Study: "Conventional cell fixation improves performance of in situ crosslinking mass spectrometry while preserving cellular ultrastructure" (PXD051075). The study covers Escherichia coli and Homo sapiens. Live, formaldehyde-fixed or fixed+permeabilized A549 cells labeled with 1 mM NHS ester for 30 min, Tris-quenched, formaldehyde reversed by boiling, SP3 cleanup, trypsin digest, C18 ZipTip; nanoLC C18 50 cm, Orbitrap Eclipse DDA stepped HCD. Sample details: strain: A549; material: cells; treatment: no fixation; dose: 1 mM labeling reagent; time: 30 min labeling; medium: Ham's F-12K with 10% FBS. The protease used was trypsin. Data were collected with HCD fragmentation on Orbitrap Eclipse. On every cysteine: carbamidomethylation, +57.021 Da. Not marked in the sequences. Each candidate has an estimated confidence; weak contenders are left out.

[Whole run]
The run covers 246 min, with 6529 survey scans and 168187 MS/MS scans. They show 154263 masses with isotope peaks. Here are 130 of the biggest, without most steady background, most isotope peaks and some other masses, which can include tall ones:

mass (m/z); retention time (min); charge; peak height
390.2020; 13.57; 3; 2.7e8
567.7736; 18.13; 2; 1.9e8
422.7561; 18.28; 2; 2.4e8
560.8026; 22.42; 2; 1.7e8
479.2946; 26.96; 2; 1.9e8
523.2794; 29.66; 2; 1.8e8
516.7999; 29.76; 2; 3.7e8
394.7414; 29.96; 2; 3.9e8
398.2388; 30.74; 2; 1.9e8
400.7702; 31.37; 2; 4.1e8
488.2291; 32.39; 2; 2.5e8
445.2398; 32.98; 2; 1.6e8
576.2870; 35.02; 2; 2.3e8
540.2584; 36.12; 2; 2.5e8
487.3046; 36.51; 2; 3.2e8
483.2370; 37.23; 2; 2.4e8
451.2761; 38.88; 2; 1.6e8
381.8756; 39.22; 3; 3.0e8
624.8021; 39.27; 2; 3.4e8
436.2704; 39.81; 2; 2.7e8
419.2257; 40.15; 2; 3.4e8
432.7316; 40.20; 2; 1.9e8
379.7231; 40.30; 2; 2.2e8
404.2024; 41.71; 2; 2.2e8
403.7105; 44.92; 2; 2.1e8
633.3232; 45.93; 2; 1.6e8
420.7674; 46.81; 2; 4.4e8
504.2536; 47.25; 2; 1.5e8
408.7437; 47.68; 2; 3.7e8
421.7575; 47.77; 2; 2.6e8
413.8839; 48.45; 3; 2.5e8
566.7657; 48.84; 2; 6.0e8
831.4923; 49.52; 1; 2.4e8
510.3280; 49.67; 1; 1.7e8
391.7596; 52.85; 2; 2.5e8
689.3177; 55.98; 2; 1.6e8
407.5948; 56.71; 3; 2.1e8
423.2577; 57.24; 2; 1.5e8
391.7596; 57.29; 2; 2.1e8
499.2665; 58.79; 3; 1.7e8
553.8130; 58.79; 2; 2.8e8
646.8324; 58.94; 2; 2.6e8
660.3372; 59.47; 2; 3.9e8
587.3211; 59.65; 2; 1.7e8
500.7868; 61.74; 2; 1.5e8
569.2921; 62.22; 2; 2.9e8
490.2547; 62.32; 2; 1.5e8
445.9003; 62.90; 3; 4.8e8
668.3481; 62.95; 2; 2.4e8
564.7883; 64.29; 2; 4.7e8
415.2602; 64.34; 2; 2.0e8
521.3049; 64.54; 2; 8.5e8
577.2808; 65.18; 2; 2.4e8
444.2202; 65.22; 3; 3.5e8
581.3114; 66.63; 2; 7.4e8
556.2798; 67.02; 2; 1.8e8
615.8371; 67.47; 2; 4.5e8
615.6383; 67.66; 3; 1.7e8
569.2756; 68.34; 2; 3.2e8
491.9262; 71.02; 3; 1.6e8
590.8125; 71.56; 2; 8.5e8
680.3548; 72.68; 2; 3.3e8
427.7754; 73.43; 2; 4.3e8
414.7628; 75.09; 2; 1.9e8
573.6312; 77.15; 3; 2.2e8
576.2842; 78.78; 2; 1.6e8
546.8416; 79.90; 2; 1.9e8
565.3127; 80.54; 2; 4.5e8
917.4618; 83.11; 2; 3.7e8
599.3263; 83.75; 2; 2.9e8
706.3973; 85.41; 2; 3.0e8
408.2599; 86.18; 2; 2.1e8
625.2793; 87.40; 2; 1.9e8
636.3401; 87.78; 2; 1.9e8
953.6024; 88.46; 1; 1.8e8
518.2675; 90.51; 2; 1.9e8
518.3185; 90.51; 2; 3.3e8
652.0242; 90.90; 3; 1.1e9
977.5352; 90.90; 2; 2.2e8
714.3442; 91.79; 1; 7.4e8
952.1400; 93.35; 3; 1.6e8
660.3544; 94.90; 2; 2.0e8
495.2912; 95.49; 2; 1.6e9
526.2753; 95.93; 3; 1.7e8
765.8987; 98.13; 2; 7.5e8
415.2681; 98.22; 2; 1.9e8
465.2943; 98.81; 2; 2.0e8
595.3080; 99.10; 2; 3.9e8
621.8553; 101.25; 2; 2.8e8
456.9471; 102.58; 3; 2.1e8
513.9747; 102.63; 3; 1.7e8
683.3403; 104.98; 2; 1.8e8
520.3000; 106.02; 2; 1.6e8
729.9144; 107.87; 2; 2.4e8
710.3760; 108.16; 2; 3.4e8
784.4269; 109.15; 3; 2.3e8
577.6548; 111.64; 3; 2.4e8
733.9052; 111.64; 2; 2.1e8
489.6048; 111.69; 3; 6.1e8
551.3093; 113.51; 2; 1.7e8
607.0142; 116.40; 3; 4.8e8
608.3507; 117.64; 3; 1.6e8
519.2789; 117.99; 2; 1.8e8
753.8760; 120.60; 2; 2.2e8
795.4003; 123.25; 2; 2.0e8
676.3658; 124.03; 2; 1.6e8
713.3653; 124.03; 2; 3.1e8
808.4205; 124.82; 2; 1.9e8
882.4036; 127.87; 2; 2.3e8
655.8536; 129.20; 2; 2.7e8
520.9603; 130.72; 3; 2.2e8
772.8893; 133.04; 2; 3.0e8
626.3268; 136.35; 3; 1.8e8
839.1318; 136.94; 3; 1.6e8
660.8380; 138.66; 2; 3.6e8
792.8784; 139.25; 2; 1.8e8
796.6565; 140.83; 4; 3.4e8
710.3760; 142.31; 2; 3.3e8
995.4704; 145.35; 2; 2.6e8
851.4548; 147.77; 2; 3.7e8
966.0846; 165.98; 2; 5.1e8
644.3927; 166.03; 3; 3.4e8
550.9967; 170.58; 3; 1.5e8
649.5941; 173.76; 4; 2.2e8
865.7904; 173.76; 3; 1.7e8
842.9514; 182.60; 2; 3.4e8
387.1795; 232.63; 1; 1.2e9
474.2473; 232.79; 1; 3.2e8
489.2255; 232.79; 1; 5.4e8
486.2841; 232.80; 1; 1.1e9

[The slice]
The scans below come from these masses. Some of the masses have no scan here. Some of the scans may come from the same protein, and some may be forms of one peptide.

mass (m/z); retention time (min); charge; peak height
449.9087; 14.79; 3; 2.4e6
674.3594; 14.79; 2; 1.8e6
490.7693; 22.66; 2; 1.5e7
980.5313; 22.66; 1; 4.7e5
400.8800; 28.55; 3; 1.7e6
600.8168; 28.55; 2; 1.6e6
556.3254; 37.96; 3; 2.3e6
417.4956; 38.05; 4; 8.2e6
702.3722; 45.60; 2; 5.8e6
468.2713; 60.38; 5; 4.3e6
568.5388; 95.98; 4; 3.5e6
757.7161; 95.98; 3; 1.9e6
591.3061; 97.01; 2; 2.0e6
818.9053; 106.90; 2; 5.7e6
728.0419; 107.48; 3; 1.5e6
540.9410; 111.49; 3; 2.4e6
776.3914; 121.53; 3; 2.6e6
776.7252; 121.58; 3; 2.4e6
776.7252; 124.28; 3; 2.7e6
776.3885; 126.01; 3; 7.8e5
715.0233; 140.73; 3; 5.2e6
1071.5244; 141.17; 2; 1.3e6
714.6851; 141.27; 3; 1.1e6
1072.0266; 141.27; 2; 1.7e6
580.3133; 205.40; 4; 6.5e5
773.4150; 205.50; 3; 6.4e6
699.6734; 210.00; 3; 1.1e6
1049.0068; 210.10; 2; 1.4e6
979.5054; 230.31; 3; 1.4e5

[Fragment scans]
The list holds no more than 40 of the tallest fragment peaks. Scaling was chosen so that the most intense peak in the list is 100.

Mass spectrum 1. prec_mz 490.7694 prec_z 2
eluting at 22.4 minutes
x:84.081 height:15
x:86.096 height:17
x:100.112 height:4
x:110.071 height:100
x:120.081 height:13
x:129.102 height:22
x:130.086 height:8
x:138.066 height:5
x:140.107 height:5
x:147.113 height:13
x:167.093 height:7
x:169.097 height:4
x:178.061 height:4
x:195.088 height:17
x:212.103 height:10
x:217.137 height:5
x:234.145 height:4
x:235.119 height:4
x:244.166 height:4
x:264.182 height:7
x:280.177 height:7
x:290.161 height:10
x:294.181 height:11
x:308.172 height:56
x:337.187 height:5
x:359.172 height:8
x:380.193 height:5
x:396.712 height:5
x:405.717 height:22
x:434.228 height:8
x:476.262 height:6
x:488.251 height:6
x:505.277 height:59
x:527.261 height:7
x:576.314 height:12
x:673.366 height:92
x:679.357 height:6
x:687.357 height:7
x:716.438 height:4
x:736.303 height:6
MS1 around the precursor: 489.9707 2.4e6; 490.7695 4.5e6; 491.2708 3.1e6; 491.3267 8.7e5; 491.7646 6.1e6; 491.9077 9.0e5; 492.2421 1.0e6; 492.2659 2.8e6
Candidates: {"IGHPAPNFK": "99%"}
Ions assigned: 147.113 [y1] | 294.181 [y2] | 505.277 [y4] | 576.314 [y5] | 673.366 [y6] | 337.187 [y6++] | 405.717 [y7++] | 434.228 [y8++] | 308.172 [b3] | 476.262 [b5] | 687.357 [b7] | 129.102 [y1-H2O] | 130.086 [y1-NH3] | 488.251 [y4-NH3] | 290.161 [b3-H2O] | 280.177 [a3] | 167.093 [internal GH-CO] | 169.097 [internal PA] | 195.088 [internal GH] | 212.103 [internal PN] | 235.119 [internal HP] | 359.172 [internal PNF] | 380.193 [internal PAPN] | 527.261 [internal PAPNF] | 84.081 [K-NH3 immonium] | 86.096 [L/I immonium] | 110.071 [H immonium] | 120.081 [F immonium]

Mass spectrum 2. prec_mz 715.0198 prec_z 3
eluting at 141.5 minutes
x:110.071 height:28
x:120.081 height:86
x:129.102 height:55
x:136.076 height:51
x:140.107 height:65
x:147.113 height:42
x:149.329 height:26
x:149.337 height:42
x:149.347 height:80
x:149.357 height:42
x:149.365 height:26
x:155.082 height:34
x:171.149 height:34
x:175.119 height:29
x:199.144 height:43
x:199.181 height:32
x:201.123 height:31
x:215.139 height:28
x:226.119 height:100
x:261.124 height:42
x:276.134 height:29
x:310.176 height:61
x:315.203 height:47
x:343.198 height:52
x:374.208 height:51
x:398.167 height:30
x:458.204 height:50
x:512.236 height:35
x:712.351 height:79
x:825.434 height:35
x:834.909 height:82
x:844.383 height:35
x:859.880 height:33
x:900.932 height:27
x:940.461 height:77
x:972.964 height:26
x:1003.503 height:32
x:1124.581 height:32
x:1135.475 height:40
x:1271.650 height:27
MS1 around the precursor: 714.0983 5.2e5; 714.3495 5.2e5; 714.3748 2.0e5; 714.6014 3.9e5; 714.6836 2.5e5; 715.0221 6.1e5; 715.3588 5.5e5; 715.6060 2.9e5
Candidates: {"ATAVMPDGQFK[Propionyl]DISLSDYK via the M+1 peak": "90%"}
Ions assigned: 147.113 [y1] | 310.176 [y2] | 512.236 [y4] | 712.351 [y6] | 825.434 [y7] | 940.461 [y8] | 1124.581 [y9] | 1271.650 [y10] | 834.909 [y14++] | 343.198 [b4] | 129.102 [y1-H2O] | 155.082 [b2-H2O] | 226.119 [b3-H2O] | 315.203 [a4] | 201.123 [internal IS] | 276.134 [internal QF] | 398.167 [internal PDGQ] | 120.081 [F immonium] | 136.076 [Y immonium]

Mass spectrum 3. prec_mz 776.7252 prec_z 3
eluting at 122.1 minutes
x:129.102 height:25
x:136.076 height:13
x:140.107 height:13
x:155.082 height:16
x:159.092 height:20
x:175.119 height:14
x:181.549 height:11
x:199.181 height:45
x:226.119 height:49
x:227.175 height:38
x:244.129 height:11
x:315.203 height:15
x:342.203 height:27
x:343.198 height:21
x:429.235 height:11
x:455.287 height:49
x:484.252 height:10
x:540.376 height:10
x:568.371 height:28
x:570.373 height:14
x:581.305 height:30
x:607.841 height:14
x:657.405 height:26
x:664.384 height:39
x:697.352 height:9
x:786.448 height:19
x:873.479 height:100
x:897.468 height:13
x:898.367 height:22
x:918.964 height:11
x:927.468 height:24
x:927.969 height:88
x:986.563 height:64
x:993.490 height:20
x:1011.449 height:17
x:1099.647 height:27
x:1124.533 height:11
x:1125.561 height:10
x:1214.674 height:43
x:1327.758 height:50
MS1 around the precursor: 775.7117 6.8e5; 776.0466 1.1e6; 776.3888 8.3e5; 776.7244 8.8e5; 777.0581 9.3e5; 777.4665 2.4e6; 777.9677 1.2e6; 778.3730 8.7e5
Candidates: {"ATAVMPDGQFK[Propionyl]DISLSDYKGK via the M+1 peak": "40%"}
Ions assigned: 697.352 [y6] | 897.468 [y8] | 927.468 [y16++] | 244.129 [b3] | 343.198 [b4] | 129.102 [y1-H2O] | 315.203 [y3-NH3] | 155.082 [b2-H2O] | 226.119 [b3-H2O] | 136.076 [Y immonium] | 927.969 [y16++ isotope]

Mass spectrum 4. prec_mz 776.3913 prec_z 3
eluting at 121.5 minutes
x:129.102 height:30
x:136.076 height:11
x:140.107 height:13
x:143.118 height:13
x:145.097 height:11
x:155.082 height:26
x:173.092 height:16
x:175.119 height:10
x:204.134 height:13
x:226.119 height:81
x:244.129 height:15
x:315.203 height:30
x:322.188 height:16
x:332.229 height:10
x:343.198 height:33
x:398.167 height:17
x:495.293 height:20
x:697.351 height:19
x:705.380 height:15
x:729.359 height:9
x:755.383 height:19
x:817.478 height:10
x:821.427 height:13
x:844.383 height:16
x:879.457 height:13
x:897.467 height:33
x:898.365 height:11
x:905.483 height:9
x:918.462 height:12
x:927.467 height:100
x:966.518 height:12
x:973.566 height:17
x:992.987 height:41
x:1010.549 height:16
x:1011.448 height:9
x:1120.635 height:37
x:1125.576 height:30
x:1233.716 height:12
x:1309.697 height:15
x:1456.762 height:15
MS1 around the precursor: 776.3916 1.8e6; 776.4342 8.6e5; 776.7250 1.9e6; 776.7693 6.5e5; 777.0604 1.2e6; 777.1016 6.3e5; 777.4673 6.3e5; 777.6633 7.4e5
Candidates: {"ATAVMPDGQFK[Propionyl]DISLSDYKGK": "90%"}
Ions assigned: 204.134 [y2] | 332.229 [y3] | 495.293 [y4] | 697.351 [y6] | 897.467 [y8] | 1010.549 [y9] | 1125.576 [y10] | 1309.697 [y11] | 1456.762 [y12] | 821.427 [y14++] | 927.467 [y16++] | 992.987 [y17++] | 173.092 [b2] | 244.129 [b3] | 343.198 [b4] | 129.102 [y1-H2O] | 315.203 [y3-NH3] | 879.457 [y8-H2O] | 918.462 [y16-H2O++] | 155.082 [b2-H2O] | 226.119 [b3-H2O] | 145.097 [a2] | 398.167 [internal PDGQ] | 729.359 [internal PDGQFK[Propionyl]] | 136.076 [Y immonium]

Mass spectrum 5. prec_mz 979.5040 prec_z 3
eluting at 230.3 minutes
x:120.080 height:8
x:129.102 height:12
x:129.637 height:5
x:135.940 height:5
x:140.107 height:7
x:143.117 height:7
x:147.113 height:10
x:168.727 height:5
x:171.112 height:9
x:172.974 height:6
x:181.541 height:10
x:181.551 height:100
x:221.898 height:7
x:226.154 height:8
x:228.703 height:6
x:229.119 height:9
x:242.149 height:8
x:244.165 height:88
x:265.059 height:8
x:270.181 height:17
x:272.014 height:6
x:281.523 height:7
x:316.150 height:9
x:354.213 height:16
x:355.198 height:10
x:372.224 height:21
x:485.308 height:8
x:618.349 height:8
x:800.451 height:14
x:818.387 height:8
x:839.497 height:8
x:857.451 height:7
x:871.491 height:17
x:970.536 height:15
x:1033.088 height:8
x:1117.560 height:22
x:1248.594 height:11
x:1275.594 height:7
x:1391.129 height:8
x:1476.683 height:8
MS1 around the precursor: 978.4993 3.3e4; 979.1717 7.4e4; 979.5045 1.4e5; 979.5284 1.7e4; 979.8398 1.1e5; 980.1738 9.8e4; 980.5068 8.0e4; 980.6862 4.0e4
Candidates: {"AVVISGAGK[Propionyl]MFTAGIDLMDMASDILQPK via the M+1 peak": "40%"}
Ions assigned: 147.113 [y1] | 244.165 [y2] | 372.224 [y3] | 485.308 [y4] | 800.451 [y7] | 871.491 [y8] | 1117.560 [y10] | 1248.594 [y11] | 171.112 [b2] | 270.181 [b3] | 839.497 [b9] | 970.536 [b10] | 129.102 [y1-H2O] | 226.154 [y2-H2O] | 354.213 [y3-H2O] | 355.198 [y3-NH3] | 143.117 [a2] | 229.119 [internal ID] | 242.149 [internal GK[Propionyl]] | 316.150 [internal SDI] | 120.080 [F immonium]

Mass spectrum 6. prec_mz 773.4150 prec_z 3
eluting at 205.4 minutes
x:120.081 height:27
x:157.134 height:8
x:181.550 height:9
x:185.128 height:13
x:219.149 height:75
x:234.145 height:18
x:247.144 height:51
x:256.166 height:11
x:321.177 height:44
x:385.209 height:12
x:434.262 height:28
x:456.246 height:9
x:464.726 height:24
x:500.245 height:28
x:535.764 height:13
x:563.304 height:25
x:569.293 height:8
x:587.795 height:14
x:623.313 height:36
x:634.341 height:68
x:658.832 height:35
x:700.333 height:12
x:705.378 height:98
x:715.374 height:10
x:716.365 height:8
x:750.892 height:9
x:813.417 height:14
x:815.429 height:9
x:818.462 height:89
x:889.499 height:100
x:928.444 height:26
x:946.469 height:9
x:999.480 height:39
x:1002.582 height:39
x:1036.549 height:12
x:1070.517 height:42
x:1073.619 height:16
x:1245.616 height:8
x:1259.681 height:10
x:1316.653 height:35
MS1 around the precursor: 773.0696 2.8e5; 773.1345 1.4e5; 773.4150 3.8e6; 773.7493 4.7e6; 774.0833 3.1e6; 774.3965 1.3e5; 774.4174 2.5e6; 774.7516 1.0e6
Candidates: {"VFPDKEVMLDAALALAAEISSK": "99%"}
Ions assigned: 234.145 [y2] | 321.177 [y3] | 434.262 [y4] | 563.304 [y5] | 634.341 [y6] | 705.378 [y7] | 818.462 [y8] | 889.499 [y9] | 1002.582 [y10] | 1073.619 [y11] | 1259.681 [y13] | 1036.549 [y20++] | 247.144 [b2] | 716.365 [b6] | 815.429 [b7] | 946.469 [b8] | 587.795 [b10++] | 1245.616 [b11] | 623.313 [b11++] | 1316.653 [b12] | 658.832 [b12++] | 715.374 [b13++] | 750.892 [b14++] | 219.149 [a2] | 157.134 [internal AL-CO] | 185.128 [internal AL] | 256.166 [internal AAL] | 385.209 [internal LAAE] | 569.293 [internal PDKEV] | 700.333 [internal PDKEVM] | 120.081 [F immonium]

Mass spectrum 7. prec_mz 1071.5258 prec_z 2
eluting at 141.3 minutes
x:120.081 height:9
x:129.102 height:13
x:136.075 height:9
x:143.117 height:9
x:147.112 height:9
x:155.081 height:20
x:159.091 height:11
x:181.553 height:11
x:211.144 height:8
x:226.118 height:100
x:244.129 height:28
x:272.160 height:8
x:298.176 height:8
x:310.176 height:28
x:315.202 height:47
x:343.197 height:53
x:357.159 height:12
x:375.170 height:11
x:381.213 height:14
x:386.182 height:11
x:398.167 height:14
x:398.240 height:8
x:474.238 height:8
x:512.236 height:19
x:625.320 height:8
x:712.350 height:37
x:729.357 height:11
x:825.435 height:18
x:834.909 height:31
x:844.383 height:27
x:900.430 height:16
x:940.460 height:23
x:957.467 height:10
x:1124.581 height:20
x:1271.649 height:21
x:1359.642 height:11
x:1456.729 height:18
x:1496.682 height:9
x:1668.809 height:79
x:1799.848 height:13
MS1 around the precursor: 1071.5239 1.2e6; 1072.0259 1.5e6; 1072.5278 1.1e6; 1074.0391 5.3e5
Compared with scan 4, this peptide measures about 185.12 Da lighter. The peaks in common include scan 4's b3 and b4. Shifted by that mass: that scan's y3 to 147.112 (y1 here), y4 to 310.176 (y2 here), y6 to 512.236 (y4 here), y8 to 712.350 (y6 here), y9 to 825.435 (y7 here).
Candidates: {"ATAVMPDGQFK[Propionyl]DISLSDYK": "90%"}
Ions assigned: 147.112 [y1] | 310.176 [y2] | 512.236 [y4] | 625.320 [y5] | 712.350 [y6] | 825.435 [y7] | 940.460 [y8] | 1124.581 [y9] | 1271.649 [y10] | 1456.729 [y12] | 1668.809 [y14] | 834.909 [y14++] | 1799.848 [y15] | 900.430 [y15++] | 244.129 [b3] | 343.197 [b4] | 474.238 [b5] | 129.102 [y1-H2O] | 155.081 [b2-H2O] | 226.118 [b3-H2O] | 315.202 [a4] | 272.160 [internal TAV] | 398.167 [internal PDGQ] | 729.357 [internal PDGQFK[Propionyl]] | 120.081 [F immonium] | 136.075 [Y immonium]

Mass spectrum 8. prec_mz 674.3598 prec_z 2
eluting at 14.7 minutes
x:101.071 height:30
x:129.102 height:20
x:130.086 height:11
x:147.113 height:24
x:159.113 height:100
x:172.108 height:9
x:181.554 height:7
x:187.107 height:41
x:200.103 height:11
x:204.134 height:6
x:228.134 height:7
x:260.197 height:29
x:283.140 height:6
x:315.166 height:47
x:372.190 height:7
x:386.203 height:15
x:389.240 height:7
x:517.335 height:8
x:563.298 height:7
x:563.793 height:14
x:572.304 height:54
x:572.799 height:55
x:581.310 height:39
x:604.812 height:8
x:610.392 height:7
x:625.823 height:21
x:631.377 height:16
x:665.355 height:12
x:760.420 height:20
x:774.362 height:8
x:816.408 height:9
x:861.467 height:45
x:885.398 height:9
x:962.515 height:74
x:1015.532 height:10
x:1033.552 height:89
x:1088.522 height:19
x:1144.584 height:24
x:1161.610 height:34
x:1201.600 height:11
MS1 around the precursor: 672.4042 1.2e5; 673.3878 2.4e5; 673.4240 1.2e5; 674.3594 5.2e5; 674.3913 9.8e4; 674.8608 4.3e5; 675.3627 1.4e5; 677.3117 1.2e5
Candidates: {"SVQATTENKELK": "99%"}
Ions assigned: 147.113 [y1] | 260.197 [y2] | 389.240 [y3] | 517.335 [y4] | 631.377 [y5] | 760.420 [y6] | 861.467 [y7] | 962.515 [y8] | 1033.552 [y9] | 1161.610 [y10] | 581.310 [y10++] | 187.107 [b2] | 315.166 [b3] | 386.203 [b4] | 1088.522 [b10] | 1201.600 [b11] | 129.102 [y1-H2O] | 130.086 [y1-NH3] | 1015.532 [y9-H2O] | 1144.584 [y10-NH3] | 572.304 [y10-H2O++] | 572.799 [y10-NH3++] | 159.113 [a2] | 665.355 [precursor-H2O++] | 172.108 [internal QA-CO] | 200.103 [internal QA] | 228.134 [internal VQ] | 372.190 [internal ENK] | 101.071 [Q immonium]

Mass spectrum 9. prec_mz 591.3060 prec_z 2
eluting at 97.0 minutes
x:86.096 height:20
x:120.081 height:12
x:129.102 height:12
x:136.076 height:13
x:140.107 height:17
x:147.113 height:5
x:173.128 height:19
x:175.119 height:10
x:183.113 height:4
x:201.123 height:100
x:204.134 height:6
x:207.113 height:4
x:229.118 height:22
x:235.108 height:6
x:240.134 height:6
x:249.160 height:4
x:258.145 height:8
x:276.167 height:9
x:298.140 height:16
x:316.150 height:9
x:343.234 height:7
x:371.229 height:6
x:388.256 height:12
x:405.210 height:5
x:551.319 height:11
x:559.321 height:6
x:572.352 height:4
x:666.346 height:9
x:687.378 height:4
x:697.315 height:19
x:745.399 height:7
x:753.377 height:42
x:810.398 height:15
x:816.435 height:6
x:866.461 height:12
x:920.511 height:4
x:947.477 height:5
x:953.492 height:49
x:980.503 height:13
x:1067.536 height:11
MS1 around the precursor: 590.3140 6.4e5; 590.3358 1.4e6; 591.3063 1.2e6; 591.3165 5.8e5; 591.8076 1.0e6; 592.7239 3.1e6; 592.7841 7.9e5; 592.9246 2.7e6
Candidates: {"DISLSDYK[Propionyl]GK": "90%"}
Ions assigned: 147.113 [y1] | 204.134 [y2] | 388.256 [y3] | 551.319 [y4] | 666.346 [y5] | 753.377 [y6] | 866.461 [y7] | 953.492 [y8] | 229.118 [b2] | 316.150 [b3] | 129.102 [y1-H2O] | 371.229 [y3-NH3] | 298.140 [b3-H2O] | 201.123 [a2] | 405.210 [internal YK[Propionyl]G] | 86.096 [L/I immonium] | 136.076 [Y immonium]

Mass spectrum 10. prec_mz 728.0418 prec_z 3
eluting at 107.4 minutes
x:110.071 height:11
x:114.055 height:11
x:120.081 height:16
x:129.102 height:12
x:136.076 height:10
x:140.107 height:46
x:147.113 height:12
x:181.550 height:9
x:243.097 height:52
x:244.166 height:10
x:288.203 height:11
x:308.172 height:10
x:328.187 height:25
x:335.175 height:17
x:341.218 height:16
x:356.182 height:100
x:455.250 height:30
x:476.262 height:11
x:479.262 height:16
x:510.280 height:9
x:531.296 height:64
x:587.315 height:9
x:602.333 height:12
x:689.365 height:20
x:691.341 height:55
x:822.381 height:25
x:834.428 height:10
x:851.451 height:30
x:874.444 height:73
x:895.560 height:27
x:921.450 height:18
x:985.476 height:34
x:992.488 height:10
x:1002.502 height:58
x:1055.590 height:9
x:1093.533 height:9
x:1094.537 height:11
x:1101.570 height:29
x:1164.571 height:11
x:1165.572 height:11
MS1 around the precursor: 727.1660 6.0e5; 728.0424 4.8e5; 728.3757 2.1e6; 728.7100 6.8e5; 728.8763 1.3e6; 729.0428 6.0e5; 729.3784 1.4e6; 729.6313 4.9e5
Relative to scan 1, the neutral mass is about 1201.58 Da heavier. The peaks in common include that scan's b3, b5 and y1.
Candidates: {"IGHPAPNFK[Propionyl]ATAVMPDGQFK": "90%"}
Ions assigned: 147.113 [y1] | 479.262 [y4] | 691.341 [y6] | 822.381 [y7] | 921.450 [y8] | 992.488 [y9] | 1093.533 [y10] | 1164.571 [y11] | 308.172 [b3] | 476.262 [b5] | 834.428 [b8] | 129.102 [y1-H2O] | 335.175 [b7-H2O++] | 110.071 [H immonium] | 120.081 [F immonium] | 1094.537 [y10 isotope] | 1165.572 [y11 isotope]

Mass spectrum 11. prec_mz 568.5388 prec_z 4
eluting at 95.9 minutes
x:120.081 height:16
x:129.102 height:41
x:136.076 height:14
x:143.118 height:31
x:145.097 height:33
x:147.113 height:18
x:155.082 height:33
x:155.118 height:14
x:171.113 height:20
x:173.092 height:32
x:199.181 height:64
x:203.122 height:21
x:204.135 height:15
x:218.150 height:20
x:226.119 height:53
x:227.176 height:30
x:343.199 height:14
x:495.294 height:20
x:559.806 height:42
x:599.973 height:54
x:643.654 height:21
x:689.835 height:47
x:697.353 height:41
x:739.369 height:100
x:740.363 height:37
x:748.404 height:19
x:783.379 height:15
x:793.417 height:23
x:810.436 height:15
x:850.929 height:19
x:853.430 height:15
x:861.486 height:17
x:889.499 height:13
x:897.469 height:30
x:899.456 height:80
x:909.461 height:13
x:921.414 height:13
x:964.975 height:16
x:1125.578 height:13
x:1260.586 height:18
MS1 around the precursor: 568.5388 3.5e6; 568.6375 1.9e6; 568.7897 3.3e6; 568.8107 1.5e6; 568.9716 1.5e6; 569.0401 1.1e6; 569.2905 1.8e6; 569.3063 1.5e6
Compared with scan 4, the neutral mass is about 56.03 Da lighter. Recurring here: scan 4's b2, b4, y2, y4, y6, y8 and y10. Moved by the same mass, divided by the ion's charge: scan 4's y14++ to 793.417, y16++ to 899.456, y17++ to 964.975.
Candidates: {"ATAVMPDGQFKDISLSDYKGK": "99%"}
Ions assigned: 147.113 [y1] | 204.135 [y2] | 495.294 [y4] | 697.353 [y6] | 810.436 [y7] | 897.469 [y8] | 1125.578 [y10] | 793.417 [y14++] | 850.929 [y15++] | 899.456 [y16++] | 599.973 [y16+++] | 964.975 [y17++] | 643.654 [y17+++] | 173.092 [b2] | 343.199 [b4] | 129.102 [y1-H2O] | 155.082 [b2-H2O] | 226.119 [b3-H2O] | 145.097 [a2] | 143.118 [internal AV-CO] | 171.113 [internal AV] | 120.081 [F immonium] | 136.076 [Y immonium]

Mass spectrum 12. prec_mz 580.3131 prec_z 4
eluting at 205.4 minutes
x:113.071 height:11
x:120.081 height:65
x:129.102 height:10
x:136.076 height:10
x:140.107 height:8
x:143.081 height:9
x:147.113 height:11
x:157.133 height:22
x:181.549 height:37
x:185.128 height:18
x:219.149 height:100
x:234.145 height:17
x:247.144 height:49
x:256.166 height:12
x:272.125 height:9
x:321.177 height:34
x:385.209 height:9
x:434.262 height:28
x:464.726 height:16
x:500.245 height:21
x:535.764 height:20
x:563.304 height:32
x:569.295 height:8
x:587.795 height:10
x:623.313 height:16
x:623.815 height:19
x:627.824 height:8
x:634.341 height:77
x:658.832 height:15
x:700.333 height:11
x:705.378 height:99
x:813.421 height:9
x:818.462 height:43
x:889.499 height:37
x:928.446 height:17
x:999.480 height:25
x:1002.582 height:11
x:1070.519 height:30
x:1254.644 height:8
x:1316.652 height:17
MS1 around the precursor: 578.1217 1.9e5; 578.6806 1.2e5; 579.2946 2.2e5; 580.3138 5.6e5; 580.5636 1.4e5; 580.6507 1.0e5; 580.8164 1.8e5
Same neutral mass as scan 6, in a different charge state and at about the same time. Recurring here: scan 6's y3, y4, y5, y6, y7, y8, y9 and y10.
Candidates: {"VFPDKEVMLDAALALAAEISSK": "99%"}
Ions assigned: 147.113 [y1] | 234.145 [y2] | 321.177 [y3] | 434.262 [y4] | 563.304 [y5] | 634.341 [y6] | 705.378 [y7] | 818.462 [y8] | 889.499 [y9] | 1002.582 [y10] | 247.144 [b2] | 587.795 [b10++] | 623.313 [b11++] | 1316.652 [b12] | 658.832 [b12++] | 129.102 [y1-H2O] | 219.149 [a2] | 143.081 [internal AA] | 157.133 [internal AL-CO] | 185.128 [internal AL] | 256.166 [internal AAL] | 272.125 [internal AAE] | 385.209 [internal LAAE] | 569.295 [internal PDKEV] | 700.333 [internal PDKEVM] | 120.081 [F immonium] | 623.815 [b11++ isotope]

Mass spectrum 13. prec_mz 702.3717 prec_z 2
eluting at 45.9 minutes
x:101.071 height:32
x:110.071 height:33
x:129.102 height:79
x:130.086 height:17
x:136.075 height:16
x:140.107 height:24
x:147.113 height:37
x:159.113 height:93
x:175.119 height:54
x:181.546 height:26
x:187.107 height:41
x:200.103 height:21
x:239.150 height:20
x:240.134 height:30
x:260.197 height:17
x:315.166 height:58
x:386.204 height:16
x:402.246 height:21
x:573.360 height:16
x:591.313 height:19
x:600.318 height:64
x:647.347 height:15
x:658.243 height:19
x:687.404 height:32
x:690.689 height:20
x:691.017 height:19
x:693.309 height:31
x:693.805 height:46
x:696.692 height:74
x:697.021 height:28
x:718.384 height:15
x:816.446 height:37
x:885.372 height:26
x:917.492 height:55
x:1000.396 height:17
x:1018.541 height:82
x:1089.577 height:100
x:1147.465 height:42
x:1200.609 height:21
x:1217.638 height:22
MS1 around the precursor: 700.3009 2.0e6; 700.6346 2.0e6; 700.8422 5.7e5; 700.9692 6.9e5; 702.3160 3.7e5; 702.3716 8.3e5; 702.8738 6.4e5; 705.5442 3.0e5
Compared with scan 8, the neutral mass is about 56.02 Da heavier. Recurring here: that scan's b2, b3, b4, y1 and y2. Shifted by that mass: that scan's y4 to 573.360, y5 to 687.404, y6 to 816.446, y7 to 917.492, y8 to 1018.541.
Candidates: {"SVQATTENK[Propionyl]ELK": "90%"}
Ions assigned: 147.113 [y1] | 260.197 [y2] | 573.360 [y4] | 687.404 [y5] | 816.446 [y6] | 917.492 [y7] | 1018.541 [y8] | 1089.577 [y9] | 1217.638 [y10] | 187.107 [b2] | 315.166 [b3] | 386.204 [b4] | 129.102 [y1-H2O] | 130.086 [y1-NH3] | 1200.609 [y10-NH3] | 600.318 [y10-H2O++] | 159.113 [a2] | 200.103 [internal QA] | 101.071 [Q immonium]

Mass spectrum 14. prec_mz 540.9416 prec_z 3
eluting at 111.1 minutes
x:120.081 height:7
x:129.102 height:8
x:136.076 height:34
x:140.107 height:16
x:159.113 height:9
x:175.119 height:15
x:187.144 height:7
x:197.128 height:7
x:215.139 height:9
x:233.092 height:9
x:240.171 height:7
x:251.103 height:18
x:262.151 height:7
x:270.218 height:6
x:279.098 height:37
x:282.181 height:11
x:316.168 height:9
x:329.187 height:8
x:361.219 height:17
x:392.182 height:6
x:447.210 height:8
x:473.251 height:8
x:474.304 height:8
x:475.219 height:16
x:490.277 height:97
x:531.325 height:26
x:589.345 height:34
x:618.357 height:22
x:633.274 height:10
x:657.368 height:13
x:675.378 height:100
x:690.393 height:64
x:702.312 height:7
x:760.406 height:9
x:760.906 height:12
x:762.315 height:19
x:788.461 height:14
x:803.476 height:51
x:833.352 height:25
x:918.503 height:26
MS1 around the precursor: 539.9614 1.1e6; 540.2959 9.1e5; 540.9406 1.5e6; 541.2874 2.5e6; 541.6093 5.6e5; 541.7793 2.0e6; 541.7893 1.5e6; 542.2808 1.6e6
Candidates: {"K[Propionyl]MMADEALGSGLVSR": "70%", "[Propionyl]-KMMADEALGSGLVSR": "15%"}
The site of the modification is ambiguous.
Ions assigned, taking the likeliest candidate: 175.119 [y1] | 262.151 [y2] | 361.219 [y3] | 474.304 [y4] | 531.325 [y5] | 618.357 [y6] | 675.378 [y7] | 788.461 [y8] | 316.168 [b2] | 447.210 [b3] | 633.274 [b5] | 762.315 [b6] | 833.352 [b7] | 657.368 [y7-H2O] | 329.187 [y7-H2O++]

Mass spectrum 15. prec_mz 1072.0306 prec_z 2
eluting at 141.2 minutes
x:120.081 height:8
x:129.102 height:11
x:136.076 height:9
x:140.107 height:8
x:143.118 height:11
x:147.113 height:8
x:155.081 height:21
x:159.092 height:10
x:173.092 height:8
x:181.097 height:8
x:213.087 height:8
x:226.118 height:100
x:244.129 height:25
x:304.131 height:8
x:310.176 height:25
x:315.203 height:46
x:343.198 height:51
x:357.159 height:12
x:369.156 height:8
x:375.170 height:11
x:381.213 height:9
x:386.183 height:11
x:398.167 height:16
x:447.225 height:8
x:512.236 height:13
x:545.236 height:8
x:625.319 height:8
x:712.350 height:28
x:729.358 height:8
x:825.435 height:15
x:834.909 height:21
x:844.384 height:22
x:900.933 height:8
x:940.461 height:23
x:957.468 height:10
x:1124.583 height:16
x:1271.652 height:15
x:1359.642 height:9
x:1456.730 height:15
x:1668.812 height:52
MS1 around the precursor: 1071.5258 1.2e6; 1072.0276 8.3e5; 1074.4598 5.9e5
Candidates: {"ATAVMPDGQFK[Propionyl]DISLSDYK via the M+1 peak": "90%"}
Ions assigned: 147.113 [y1] | 310.176 [y2] | 512.236 [y4] | 625.319 [y5] | 712.350 [y6] | 825.435 [y7] | 940.461 [y8] | 1124.583 [y9] | 1271.652 [y10] | 1456.730 [y12] | 1668.812 [y14] | 834.909 [y14++] | 173.092 [b2] | 244.129 [b3] | 343.198 [b4] | 129.102 [y1-H2O] | 155.081 [b2-H2O] | 226.118 [b3-H2O] | 315.203 [a4] | 213.087 [internal PD] | 398.167 [internal PDGQ] | 447.225 [internal FK[Propionyl]D] | 545.236 [internal PDGQF] | 729.358 [internal PDGQFK[Propionyl]] | 120.081 [F immonium] | 136.076 [Y immonium]

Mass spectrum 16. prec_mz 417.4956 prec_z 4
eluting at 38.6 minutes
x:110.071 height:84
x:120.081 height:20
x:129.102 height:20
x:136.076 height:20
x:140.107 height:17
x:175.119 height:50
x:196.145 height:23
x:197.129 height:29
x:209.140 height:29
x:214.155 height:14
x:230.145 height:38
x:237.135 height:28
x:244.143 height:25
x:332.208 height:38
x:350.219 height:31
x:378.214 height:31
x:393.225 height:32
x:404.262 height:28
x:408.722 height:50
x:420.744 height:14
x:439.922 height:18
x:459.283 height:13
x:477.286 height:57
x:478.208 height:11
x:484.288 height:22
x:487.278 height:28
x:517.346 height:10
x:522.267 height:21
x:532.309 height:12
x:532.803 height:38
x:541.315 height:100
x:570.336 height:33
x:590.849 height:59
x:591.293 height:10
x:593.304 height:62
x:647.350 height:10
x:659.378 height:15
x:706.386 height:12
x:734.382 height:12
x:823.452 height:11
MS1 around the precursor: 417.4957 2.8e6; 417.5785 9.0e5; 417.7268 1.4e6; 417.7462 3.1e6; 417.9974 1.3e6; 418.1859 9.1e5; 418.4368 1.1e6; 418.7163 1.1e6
Candidates: {"HVLHVQLNRPNK[Propionyl]R": "90%"}
Ions assigned: 175.119 [y1] | 570.336 [y4] | 420.744 [y6++] | 477.286 [y7++] | 541.315 [y8++] | 590.849 [y9++] | 659.378 [y10++] | 439.922 [y10+++] | 237.135 [b2] | 350.219 [b3] | 487.278 [b4] | 244.143 [b4++] | 823.452 [y6-NH3] | 532.803 [y8-NH3++] | 332.208 [b3-H2O] | 209.140 [a2] | 459.283 [a4] | 110.071 [H immonium]

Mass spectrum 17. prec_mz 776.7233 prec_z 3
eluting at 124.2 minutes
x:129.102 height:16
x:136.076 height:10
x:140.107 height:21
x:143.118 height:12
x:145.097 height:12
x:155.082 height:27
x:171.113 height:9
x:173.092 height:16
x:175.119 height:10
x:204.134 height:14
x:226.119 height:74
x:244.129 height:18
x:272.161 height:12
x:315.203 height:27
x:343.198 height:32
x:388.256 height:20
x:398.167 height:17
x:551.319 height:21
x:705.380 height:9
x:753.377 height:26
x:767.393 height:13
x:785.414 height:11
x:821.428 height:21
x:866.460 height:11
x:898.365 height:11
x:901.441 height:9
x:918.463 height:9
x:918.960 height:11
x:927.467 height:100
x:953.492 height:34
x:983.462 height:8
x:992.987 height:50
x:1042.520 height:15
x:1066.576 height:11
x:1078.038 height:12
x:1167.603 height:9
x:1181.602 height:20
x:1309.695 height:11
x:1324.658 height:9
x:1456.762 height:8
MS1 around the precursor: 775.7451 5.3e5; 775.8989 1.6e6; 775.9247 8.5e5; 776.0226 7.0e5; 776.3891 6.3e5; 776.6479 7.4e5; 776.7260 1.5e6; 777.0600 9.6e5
Candidates: {"ATAVMPDGQFKDISLSDYK[Propionyl]GK via the M+1 peak": "90%"}
Ions assigned: 204.134 [y2] | 388.256 [y3] | 551.319 [y4] | 753.377 [y6] | 866.460 [y7] | 953.492 [y8] | 1066.576 [y9] | 1181.602 [y10] | 1309.695 [y11] | 1456.762 [y12] | 821.428 [y14++] | 927.467 [y16++] | 992.987 [y17++] | 1042.520 [y18++] | 1078.038 [y19++] | 173.092 [b2] | 244.129 [b3] | 343.198 [b4] | 129.102 [y1-H2O] | 918.463 [y16-H2O++] | 918.960 [y16-NH3++] | 155.082 [b2-H2O] | 226.119 [b3-H2O] | 145.097 [a2] | 315.203 [a4] | 143.118 [internal AV-CO] | 171.113 [internal AV] | 272.161 [internal TAV] | 398.167 [internal PDGQ] | 136.076 [Y immonium]

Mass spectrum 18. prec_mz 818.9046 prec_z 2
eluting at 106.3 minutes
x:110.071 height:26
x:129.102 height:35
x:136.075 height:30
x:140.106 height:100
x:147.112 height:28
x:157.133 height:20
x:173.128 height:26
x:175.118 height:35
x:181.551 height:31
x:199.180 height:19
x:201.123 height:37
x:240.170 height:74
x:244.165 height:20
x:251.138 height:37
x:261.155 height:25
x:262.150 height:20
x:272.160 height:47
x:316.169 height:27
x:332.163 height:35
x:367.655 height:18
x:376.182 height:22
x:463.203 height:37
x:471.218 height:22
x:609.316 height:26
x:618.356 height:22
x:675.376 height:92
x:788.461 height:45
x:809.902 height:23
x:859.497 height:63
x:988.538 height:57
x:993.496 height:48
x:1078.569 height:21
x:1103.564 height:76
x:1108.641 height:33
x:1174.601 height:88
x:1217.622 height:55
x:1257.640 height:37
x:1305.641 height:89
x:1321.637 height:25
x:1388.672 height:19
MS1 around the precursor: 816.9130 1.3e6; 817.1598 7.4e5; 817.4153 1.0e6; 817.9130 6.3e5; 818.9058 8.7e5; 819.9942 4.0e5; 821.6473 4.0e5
Candidates: {"K[Propionyl]M[Oxidation]MADEALGSGLVSR": "55%", "K[Propionyl]MM[Oxidation]ADEALGSGLVSR": "15%", "[Propionyl]-KM[Oxidation]MADEALGSGLVSR": "15%"}
The site of the modification is ambiguous.
Ions assigned, taking the likeliest candidate: 175.118 [y1] | 262.150 [y2] | 618.356 [y6] | 675.376 [y7] | 788.461 [y8] | 859.497 [y9] | 988.538 [y10] | 1103.564 [y11] | 1174.601 [y12] | 1305.641 [y13] | 332.163 [b2] | 463.203 [b3] | 1388.672 [y14-CH4SO] | 157.133 [a1] | 809.902 [precursor-H2O++]

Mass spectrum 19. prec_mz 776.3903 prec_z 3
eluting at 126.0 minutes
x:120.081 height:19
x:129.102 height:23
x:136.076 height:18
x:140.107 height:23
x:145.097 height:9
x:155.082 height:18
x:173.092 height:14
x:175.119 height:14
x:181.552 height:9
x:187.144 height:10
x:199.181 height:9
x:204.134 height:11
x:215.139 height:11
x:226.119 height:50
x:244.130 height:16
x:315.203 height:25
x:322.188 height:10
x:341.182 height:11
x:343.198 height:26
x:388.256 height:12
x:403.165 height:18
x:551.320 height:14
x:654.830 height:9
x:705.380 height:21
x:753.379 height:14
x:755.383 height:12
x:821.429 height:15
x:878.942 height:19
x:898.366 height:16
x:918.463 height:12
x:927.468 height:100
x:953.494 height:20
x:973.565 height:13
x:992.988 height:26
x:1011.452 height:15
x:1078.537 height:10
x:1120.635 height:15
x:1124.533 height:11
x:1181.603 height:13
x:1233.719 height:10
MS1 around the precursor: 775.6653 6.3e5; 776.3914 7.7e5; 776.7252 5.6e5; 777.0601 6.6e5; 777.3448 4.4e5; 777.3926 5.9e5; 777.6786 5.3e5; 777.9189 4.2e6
The same precursor as scan 4, but 5 min later. A modification may sit on another residue here, which would move the fragments between the two sites. Shared peaks include that scan's b2, b3, b4, y2, y14++, y16++ and y17++.
Candidates: {"ATAVMPDGQFKDISLSDYK[Propionyl]GK": "90%"}
Ions assigned: 204.134 [y2] | 388.256 [y3] | 551.320 [y4] | 753.379 [y6] | 953.494 [y8] | 1181.603 [y10] | 821.429 [y14++] | 878.942 [y15++] | 927.468 [y16++] | 992.988 [y17++] | 173.092 [b2] | 244.130 [b3] | 343.198 [b4] | 129.102 [y1-H2O] | 918.463 [y16-H2O++] | 155.082 [b2-H2O] | 226.119 [b3-H2O] | 145.097 [a2] | 315.203 [a4] | 120.081 [F immonium] | 136.076 [Y immonium]

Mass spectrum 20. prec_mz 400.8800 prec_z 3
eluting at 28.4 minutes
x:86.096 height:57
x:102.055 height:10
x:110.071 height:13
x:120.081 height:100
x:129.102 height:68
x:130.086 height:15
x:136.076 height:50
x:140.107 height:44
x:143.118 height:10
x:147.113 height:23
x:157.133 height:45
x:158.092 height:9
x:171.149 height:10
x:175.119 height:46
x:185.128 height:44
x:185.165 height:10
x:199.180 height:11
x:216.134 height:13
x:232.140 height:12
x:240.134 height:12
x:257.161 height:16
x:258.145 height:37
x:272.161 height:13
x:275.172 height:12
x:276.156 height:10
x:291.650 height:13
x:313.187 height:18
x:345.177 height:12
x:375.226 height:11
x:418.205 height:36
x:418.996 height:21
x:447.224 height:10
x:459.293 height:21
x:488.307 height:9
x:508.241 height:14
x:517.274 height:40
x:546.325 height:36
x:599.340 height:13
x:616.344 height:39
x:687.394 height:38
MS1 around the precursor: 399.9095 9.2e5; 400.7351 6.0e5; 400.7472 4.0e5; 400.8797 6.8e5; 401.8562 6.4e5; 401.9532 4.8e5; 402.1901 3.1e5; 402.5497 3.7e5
Candidates: {"SKEYFSK[Propionyl]QK": "90%"}
Ions assigned: 147.113 [y1] | 275.172 [y2] | 459.293 [y3] | 546.325 [y4] | 216.134 [b2] | 345.177 [b3] | 508.241 [b4] | 129.102 [y1-H2O] | 130.086 [y1-NH3] | 257.161 [y2-H2O] | 258.145 [y2-NH3] | 102.055 [E immonium] | 120.081 [F immonium] | 136.076 [Y immonium]

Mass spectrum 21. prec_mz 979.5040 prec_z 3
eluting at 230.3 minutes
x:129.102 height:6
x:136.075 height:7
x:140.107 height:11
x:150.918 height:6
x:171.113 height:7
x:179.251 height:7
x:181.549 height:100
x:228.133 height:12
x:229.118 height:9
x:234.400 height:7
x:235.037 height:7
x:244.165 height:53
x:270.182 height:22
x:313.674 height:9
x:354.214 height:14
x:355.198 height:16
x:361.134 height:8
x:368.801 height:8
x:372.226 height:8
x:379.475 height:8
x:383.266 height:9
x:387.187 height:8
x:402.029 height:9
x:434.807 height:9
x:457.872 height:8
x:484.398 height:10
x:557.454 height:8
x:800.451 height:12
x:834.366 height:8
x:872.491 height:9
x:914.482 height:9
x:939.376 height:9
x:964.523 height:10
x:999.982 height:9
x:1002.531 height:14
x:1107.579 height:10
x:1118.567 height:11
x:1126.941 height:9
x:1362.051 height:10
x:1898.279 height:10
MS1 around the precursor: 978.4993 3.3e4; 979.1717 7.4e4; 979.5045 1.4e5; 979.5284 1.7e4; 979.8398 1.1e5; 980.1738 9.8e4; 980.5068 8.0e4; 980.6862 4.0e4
Candidates: {"AVVISGAGK[Propionyl]MFTAGIDLMDMASDILQPK via the M+1 peak": "40%"}
Ions assigned: 244.165 [y2] | 372.226 [y3] | 800.451 [y7] | 1002.531 [y9] | 171.113 [b2] | 270.182 [b3] | 383.266 [b4] | 129.102 [y1-H2O] | 354.214 [y3-H2O] | 355.198 [y3-NH3] | 387.187 [internal ASDI]

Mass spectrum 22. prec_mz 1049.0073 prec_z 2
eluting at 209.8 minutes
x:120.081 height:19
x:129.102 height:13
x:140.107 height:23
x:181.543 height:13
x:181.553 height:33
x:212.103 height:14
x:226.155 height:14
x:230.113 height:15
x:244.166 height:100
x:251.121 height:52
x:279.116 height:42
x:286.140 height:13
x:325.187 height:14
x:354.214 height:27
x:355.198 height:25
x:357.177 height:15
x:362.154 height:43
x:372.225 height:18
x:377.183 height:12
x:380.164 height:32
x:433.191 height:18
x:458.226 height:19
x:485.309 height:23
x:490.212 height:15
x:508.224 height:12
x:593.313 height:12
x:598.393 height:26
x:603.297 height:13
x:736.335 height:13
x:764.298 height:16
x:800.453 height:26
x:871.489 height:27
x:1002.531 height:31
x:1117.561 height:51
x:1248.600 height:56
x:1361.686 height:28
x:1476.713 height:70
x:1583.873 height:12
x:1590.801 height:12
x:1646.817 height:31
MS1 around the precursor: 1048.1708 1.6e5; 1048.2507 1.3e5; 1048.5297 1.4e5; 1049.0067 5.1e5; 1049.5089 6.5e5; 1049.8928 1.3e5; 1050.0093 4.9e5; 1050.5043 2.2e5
Candidates: {"MFTAGIDLMDMASDILQPK": "99%"}
Ions assigned: 244.166 [y2] | 372.225 [y3] | 485.309 [y4] | 598.393 [y5] | 800.453 [y7] | 871.489 [y8] | 1002.531 [y9] | 1117.561 [y10] | 1248.600 [y11] | 1361.686 [y12] | 1476.713 [y13] | 1646.817 [y15] | 279.116 [b2] | 380.164 [b3] | 508.224 [b5] | 736.335 [b7] | 129.102 [y1-H2O] | 226.155 [y2-H2O] | 354.214 [y3-H2O] | 355.198 [y3-NH3] | 362.154 [b3-H2O] | 433.191 [b4-H2O] | 490.212 [b5-H2O] | 603.297 [b6-H2O] | 251.121 [a2] | 212.103 [internal TAG-H2O] | 230.113 [internal TAG] | 286.140 [internal GID] | 357.177 [internal AGID] | 377.183 [internal FTAG] | 120.081 [F immonium]

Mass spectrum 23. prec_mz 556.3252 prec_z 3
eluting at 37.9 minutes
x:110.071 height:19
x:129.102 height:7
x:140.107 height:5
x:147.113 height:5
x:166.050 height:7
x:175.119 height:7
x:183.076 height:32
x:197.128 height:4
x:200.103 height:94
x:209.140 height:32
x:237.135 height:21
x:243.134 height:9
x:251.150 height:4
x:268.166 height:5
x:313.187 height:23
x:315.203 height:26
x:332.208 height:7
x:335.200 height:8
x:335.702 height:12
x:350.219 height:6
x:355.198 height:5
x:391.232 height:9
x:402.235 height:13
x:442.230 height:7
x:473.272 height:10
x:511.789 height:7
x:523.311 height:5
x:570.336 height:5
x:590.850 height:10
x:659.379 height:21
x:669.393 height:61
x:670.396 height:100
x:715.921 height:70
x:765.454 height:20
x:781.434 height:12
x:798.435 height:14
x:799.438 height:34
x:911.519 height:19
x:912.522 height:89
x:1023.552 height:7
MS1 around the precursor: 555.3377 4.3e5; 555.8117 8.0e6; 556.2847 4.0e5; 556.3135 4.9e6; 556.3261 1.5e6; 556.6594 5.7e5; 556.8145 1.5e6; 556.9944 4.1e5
The same neutral mass as scan 16, in a different charge state. The peaks in common include that scan's b2, b3, y1, y4, y9++ and y10++.
Candidates: {"HVLHVQLNRPNK[Propionyl]R": "85%"}
Ions assigned: 175.119 [y1] | 570.336 [y4] | 590.850 [y9++] | 659.379 [y10++] | 715.921 [y11++] | 765.454 [y12++] | 237.135 [b2] | 350.219 [b3] | 332.208 [b3-H2O] | 209.140 [a2] | 110.071 [H immonium]

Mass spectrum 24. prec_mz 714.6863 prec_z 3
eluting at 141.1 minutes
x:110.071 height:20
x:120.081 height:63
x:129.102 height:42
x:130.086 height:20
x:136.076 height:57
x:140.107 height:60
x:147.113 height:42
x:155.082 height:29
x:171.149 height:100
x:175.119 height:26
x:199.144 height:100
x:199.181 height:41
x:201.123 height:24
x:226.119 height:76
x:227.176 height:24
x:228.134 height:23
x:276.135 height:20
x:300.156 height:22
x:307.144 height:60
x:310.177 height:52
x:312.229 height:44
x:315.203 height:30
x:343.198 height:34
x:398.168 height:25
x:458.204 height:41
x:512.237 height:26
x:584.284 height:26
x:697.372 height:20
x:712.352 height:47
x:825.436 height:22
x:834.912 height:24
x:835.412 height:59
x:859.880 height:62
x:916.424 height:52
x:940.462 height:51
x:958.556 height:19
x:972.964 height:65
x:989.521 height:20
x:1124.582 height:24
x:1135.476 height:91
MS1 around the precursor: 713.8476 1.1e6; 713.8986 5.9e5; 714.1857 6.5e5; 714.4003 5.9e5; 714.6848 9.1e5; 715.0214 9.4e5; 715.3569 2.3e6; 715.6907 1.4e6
The same neutral mass as scan 7, at another charge and at about the same time. Recurring here: scan 7's y1, y2, y4, y6, y7, y8, y9 and y14++.
Candidates: {"ATAVMPDGQFK[Propionyl]DISLSDYK": "90%"}
Ions assigned: 147.113 [y1] | 310.177 [y2] | 512.237 [y4] | 712.352 [y6] | 825.436 [y7] | 940.462 [y8] | 1124.582 [y9] | 834.912 [y14++] | 343.198 [b4] | 129.102 [y1-H2O] | 130.086 [y1-NH3] | 155.082 [b2-H2O] | 226.119 [b3-H2O] | 315.203 [a4] | 398.168 [internal PDGQ] | 120.081 [F immonium] | 136.076 [Y immonium]

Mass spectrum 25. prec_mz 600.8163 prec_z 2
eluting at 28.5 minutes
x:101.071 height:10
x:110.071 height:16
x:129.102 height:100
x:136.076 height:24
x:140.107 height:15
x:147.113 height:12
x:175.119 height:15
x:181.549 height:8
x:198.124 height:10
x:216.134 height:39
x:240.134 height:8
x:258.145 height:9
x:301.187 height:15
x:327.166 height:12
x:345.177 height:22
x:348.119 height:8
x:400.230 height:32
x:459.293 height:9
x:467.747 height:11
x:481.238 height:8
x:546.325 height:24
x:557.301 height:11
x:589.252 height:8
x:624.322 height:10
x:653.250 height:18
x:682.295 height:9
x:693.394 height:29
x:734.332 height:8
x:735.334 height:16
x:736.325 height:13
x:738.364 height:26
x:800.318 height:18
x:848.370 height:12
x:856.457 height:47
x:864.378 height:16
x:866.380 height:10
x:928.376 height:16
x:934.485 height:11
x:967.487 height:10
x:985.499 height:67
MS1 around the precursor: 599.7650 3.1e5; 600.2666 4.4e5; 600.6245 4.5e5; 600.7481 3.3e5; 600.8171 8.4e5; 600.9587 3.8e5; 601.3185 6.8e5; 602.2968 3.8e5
The same neutral mass as scan 20, in a different charge state and at about the same time. Recurring here: scan 20's b2, b3, y1, y3 and y4.
Candidates: {"SKEYFSK[Propionyl]QK": "90%"}
Ions assigned: 147.113 [y1] | 459.293 [y3] | 546.325 [y4] | 693.394 [y5] | 856.457 [y6] | 985.499 [y7] | 557.301 [y8++] | 216.134 [b2] | 345.177 [b3] | 129.102 [y1-H2O] | 258.145 [y2-NH3] | 967.487 [y7-H2O] | 198.124 [b2-H2O] | 327.166 [b3-H2O] | 101.071 [Q immonium] | 136.076 [Y immonium]

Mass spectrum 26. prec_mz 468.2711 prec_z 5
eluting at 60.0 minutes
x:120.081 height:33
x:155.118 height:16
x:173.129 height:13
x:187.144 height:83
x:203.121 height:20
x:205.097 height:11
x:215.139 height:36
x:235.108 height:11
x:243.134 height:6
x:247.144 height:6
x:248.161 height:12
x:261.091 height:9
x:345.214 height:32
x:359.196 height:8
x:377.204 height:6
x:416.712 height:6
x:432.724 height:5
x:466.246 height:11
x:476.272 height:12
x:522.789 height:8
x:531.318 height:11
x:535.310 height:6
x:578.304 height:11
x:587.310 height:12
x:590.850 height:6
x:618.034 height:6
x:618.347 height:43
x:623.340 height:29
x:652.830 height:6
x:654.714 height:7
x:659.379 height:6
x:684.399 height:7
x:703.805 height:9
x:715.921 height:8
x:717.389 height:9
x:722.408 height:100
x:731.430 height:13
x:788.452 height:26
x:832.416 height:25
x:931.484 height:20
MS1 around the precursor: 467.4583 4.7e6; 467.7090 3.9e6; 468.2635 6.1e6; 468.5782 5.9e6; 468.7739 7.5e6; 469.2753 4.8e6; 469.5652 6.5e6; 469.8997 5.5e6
Candidates: {"VTSAQK[Propionyl]HVLHVQLNRPNK[Propionyl]R": "35%"}
Ions assigned: 590.850 [y9++] | 659.379 [y10++] | 715.921 [y11++] | 359.196 [b4] | 173.129 [a2]

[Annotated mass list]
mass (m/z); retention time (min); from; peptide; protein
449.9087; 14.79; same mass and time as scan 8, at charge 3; SVQATTENKELK; ECH1
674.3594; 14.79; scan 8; SVQATTENKELK; ECH1
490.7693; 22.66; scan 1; IGHPAPNFK; PRDX1
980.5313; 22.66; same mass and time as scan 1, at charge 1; IGHPAPNFK; PRDX1
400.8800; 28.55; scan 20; SKEYFSK[Propionyl]QK; PRDX1
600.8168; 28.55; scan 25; SKEYFSK[Propionyl]QK; PRDX1
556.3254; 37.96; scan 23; HVLHVQLNRPNK[Propionyl]R; ECH1
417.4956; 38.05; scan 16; HVLHVQLNRPNK[Propionyl]R; ECH1
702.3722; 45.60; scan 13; SVQATTENK[Propionyl]ELK; ECH1
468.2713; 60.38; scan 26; VTSAQK[Propionyl]HVLHVQLNRPNK[Propionyl]R (only a guess); ECH1, if the peptide is right
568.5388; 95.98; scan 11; ATAVMPDGQFKDISLSDYKGK; PRDX1
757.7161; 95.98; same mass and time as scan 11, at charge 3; ATAVMPDGQFKDISLSDYKGK; PRDX1
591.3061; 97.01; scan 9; DISLSDYK[Propionyl]GK; PRDX1
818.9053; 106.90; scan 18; K[Propionyl]M[Oxidation]MADEALGSGLVSR (site uncertain); ECH1
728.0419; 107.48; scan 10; IGHPAPNFK[Propionyl]ATAVMPDGQFK; PRDX1
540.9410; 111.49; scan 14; K[Propionyl]MMADEALGSGLVSR (site uncertain); ECH1
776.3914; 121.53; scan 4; ATAVMPDGQFK[Propionyl]DISLSDYKGK; PRDX1
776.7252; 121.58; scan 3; ATAVMPDGQFK[Propionyl]DISLSDYKGK via the M+1 peak (only a guess); PRDX1, if the peptide is right
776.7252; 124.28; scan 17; ATAVMPDGQFKDISLSDYK[Propionyl]GK via the M+1 peak; PRDX1
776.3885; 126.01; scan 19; ATAVMPDGQFKDISLSDYK[Propionyl]GK; PRDX1
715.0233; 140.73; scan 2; ATAVMPDGQFK[Propionyl]DISLSDYK via the M+1 peak; PRDX1
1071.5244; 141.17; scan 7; ATAVMPDGQFK[Propionyl]DISLSDYK; PRDX1
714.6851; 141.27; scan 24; ATAVMPDGQFK[Propionyl]DISLSDYK; PRDX1
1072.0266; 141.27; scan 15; ATAVMPDGQFK[Propionyl]DISLSDYK via the M+1 peak; PRDX1
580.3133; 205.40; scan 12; VFPDKEVMLDAALALAAEISSK; ECH1
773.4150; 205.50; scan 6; VFPDKEVMLDAALALAAEISSK; ECH1
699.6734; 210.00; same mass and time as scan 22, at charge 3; MFTAGIDLMDMASDILQPK; ECH1
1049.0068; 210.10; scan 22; MFTAGIDLMDMASDILQPK; ECH1
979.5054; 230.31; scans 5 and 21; AVVISGAGK[Propionyl]MFTAGIDLMDMASDILQPK via the M+1 peak (only a guess); ECH1, if the peptide is right

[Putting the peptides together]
- Scans 1, 2, 4, 7, 9, 10, 11, 15, 17, 19, 20, 24 and 25: 6 peptides of Peroxiredoxin-1 (PRDX1, Q06830). These scans cover residues 8-37 and 191-199 of its 199 residues. Scan 3 may belong here too.
- Scans 6, 8, 12, 13, 14, 16, 18, 22 and 23: 5 peptides of Delta(3,5)-Delta(2,4)-dienoyl-CoA isomerase, mitochondrial (ECH1, Q13011). These scans cover residues 66-78, 113-131, 231-267 and 310-321 of its 328 residues. Scans 5, 21 and 26 may belong here too.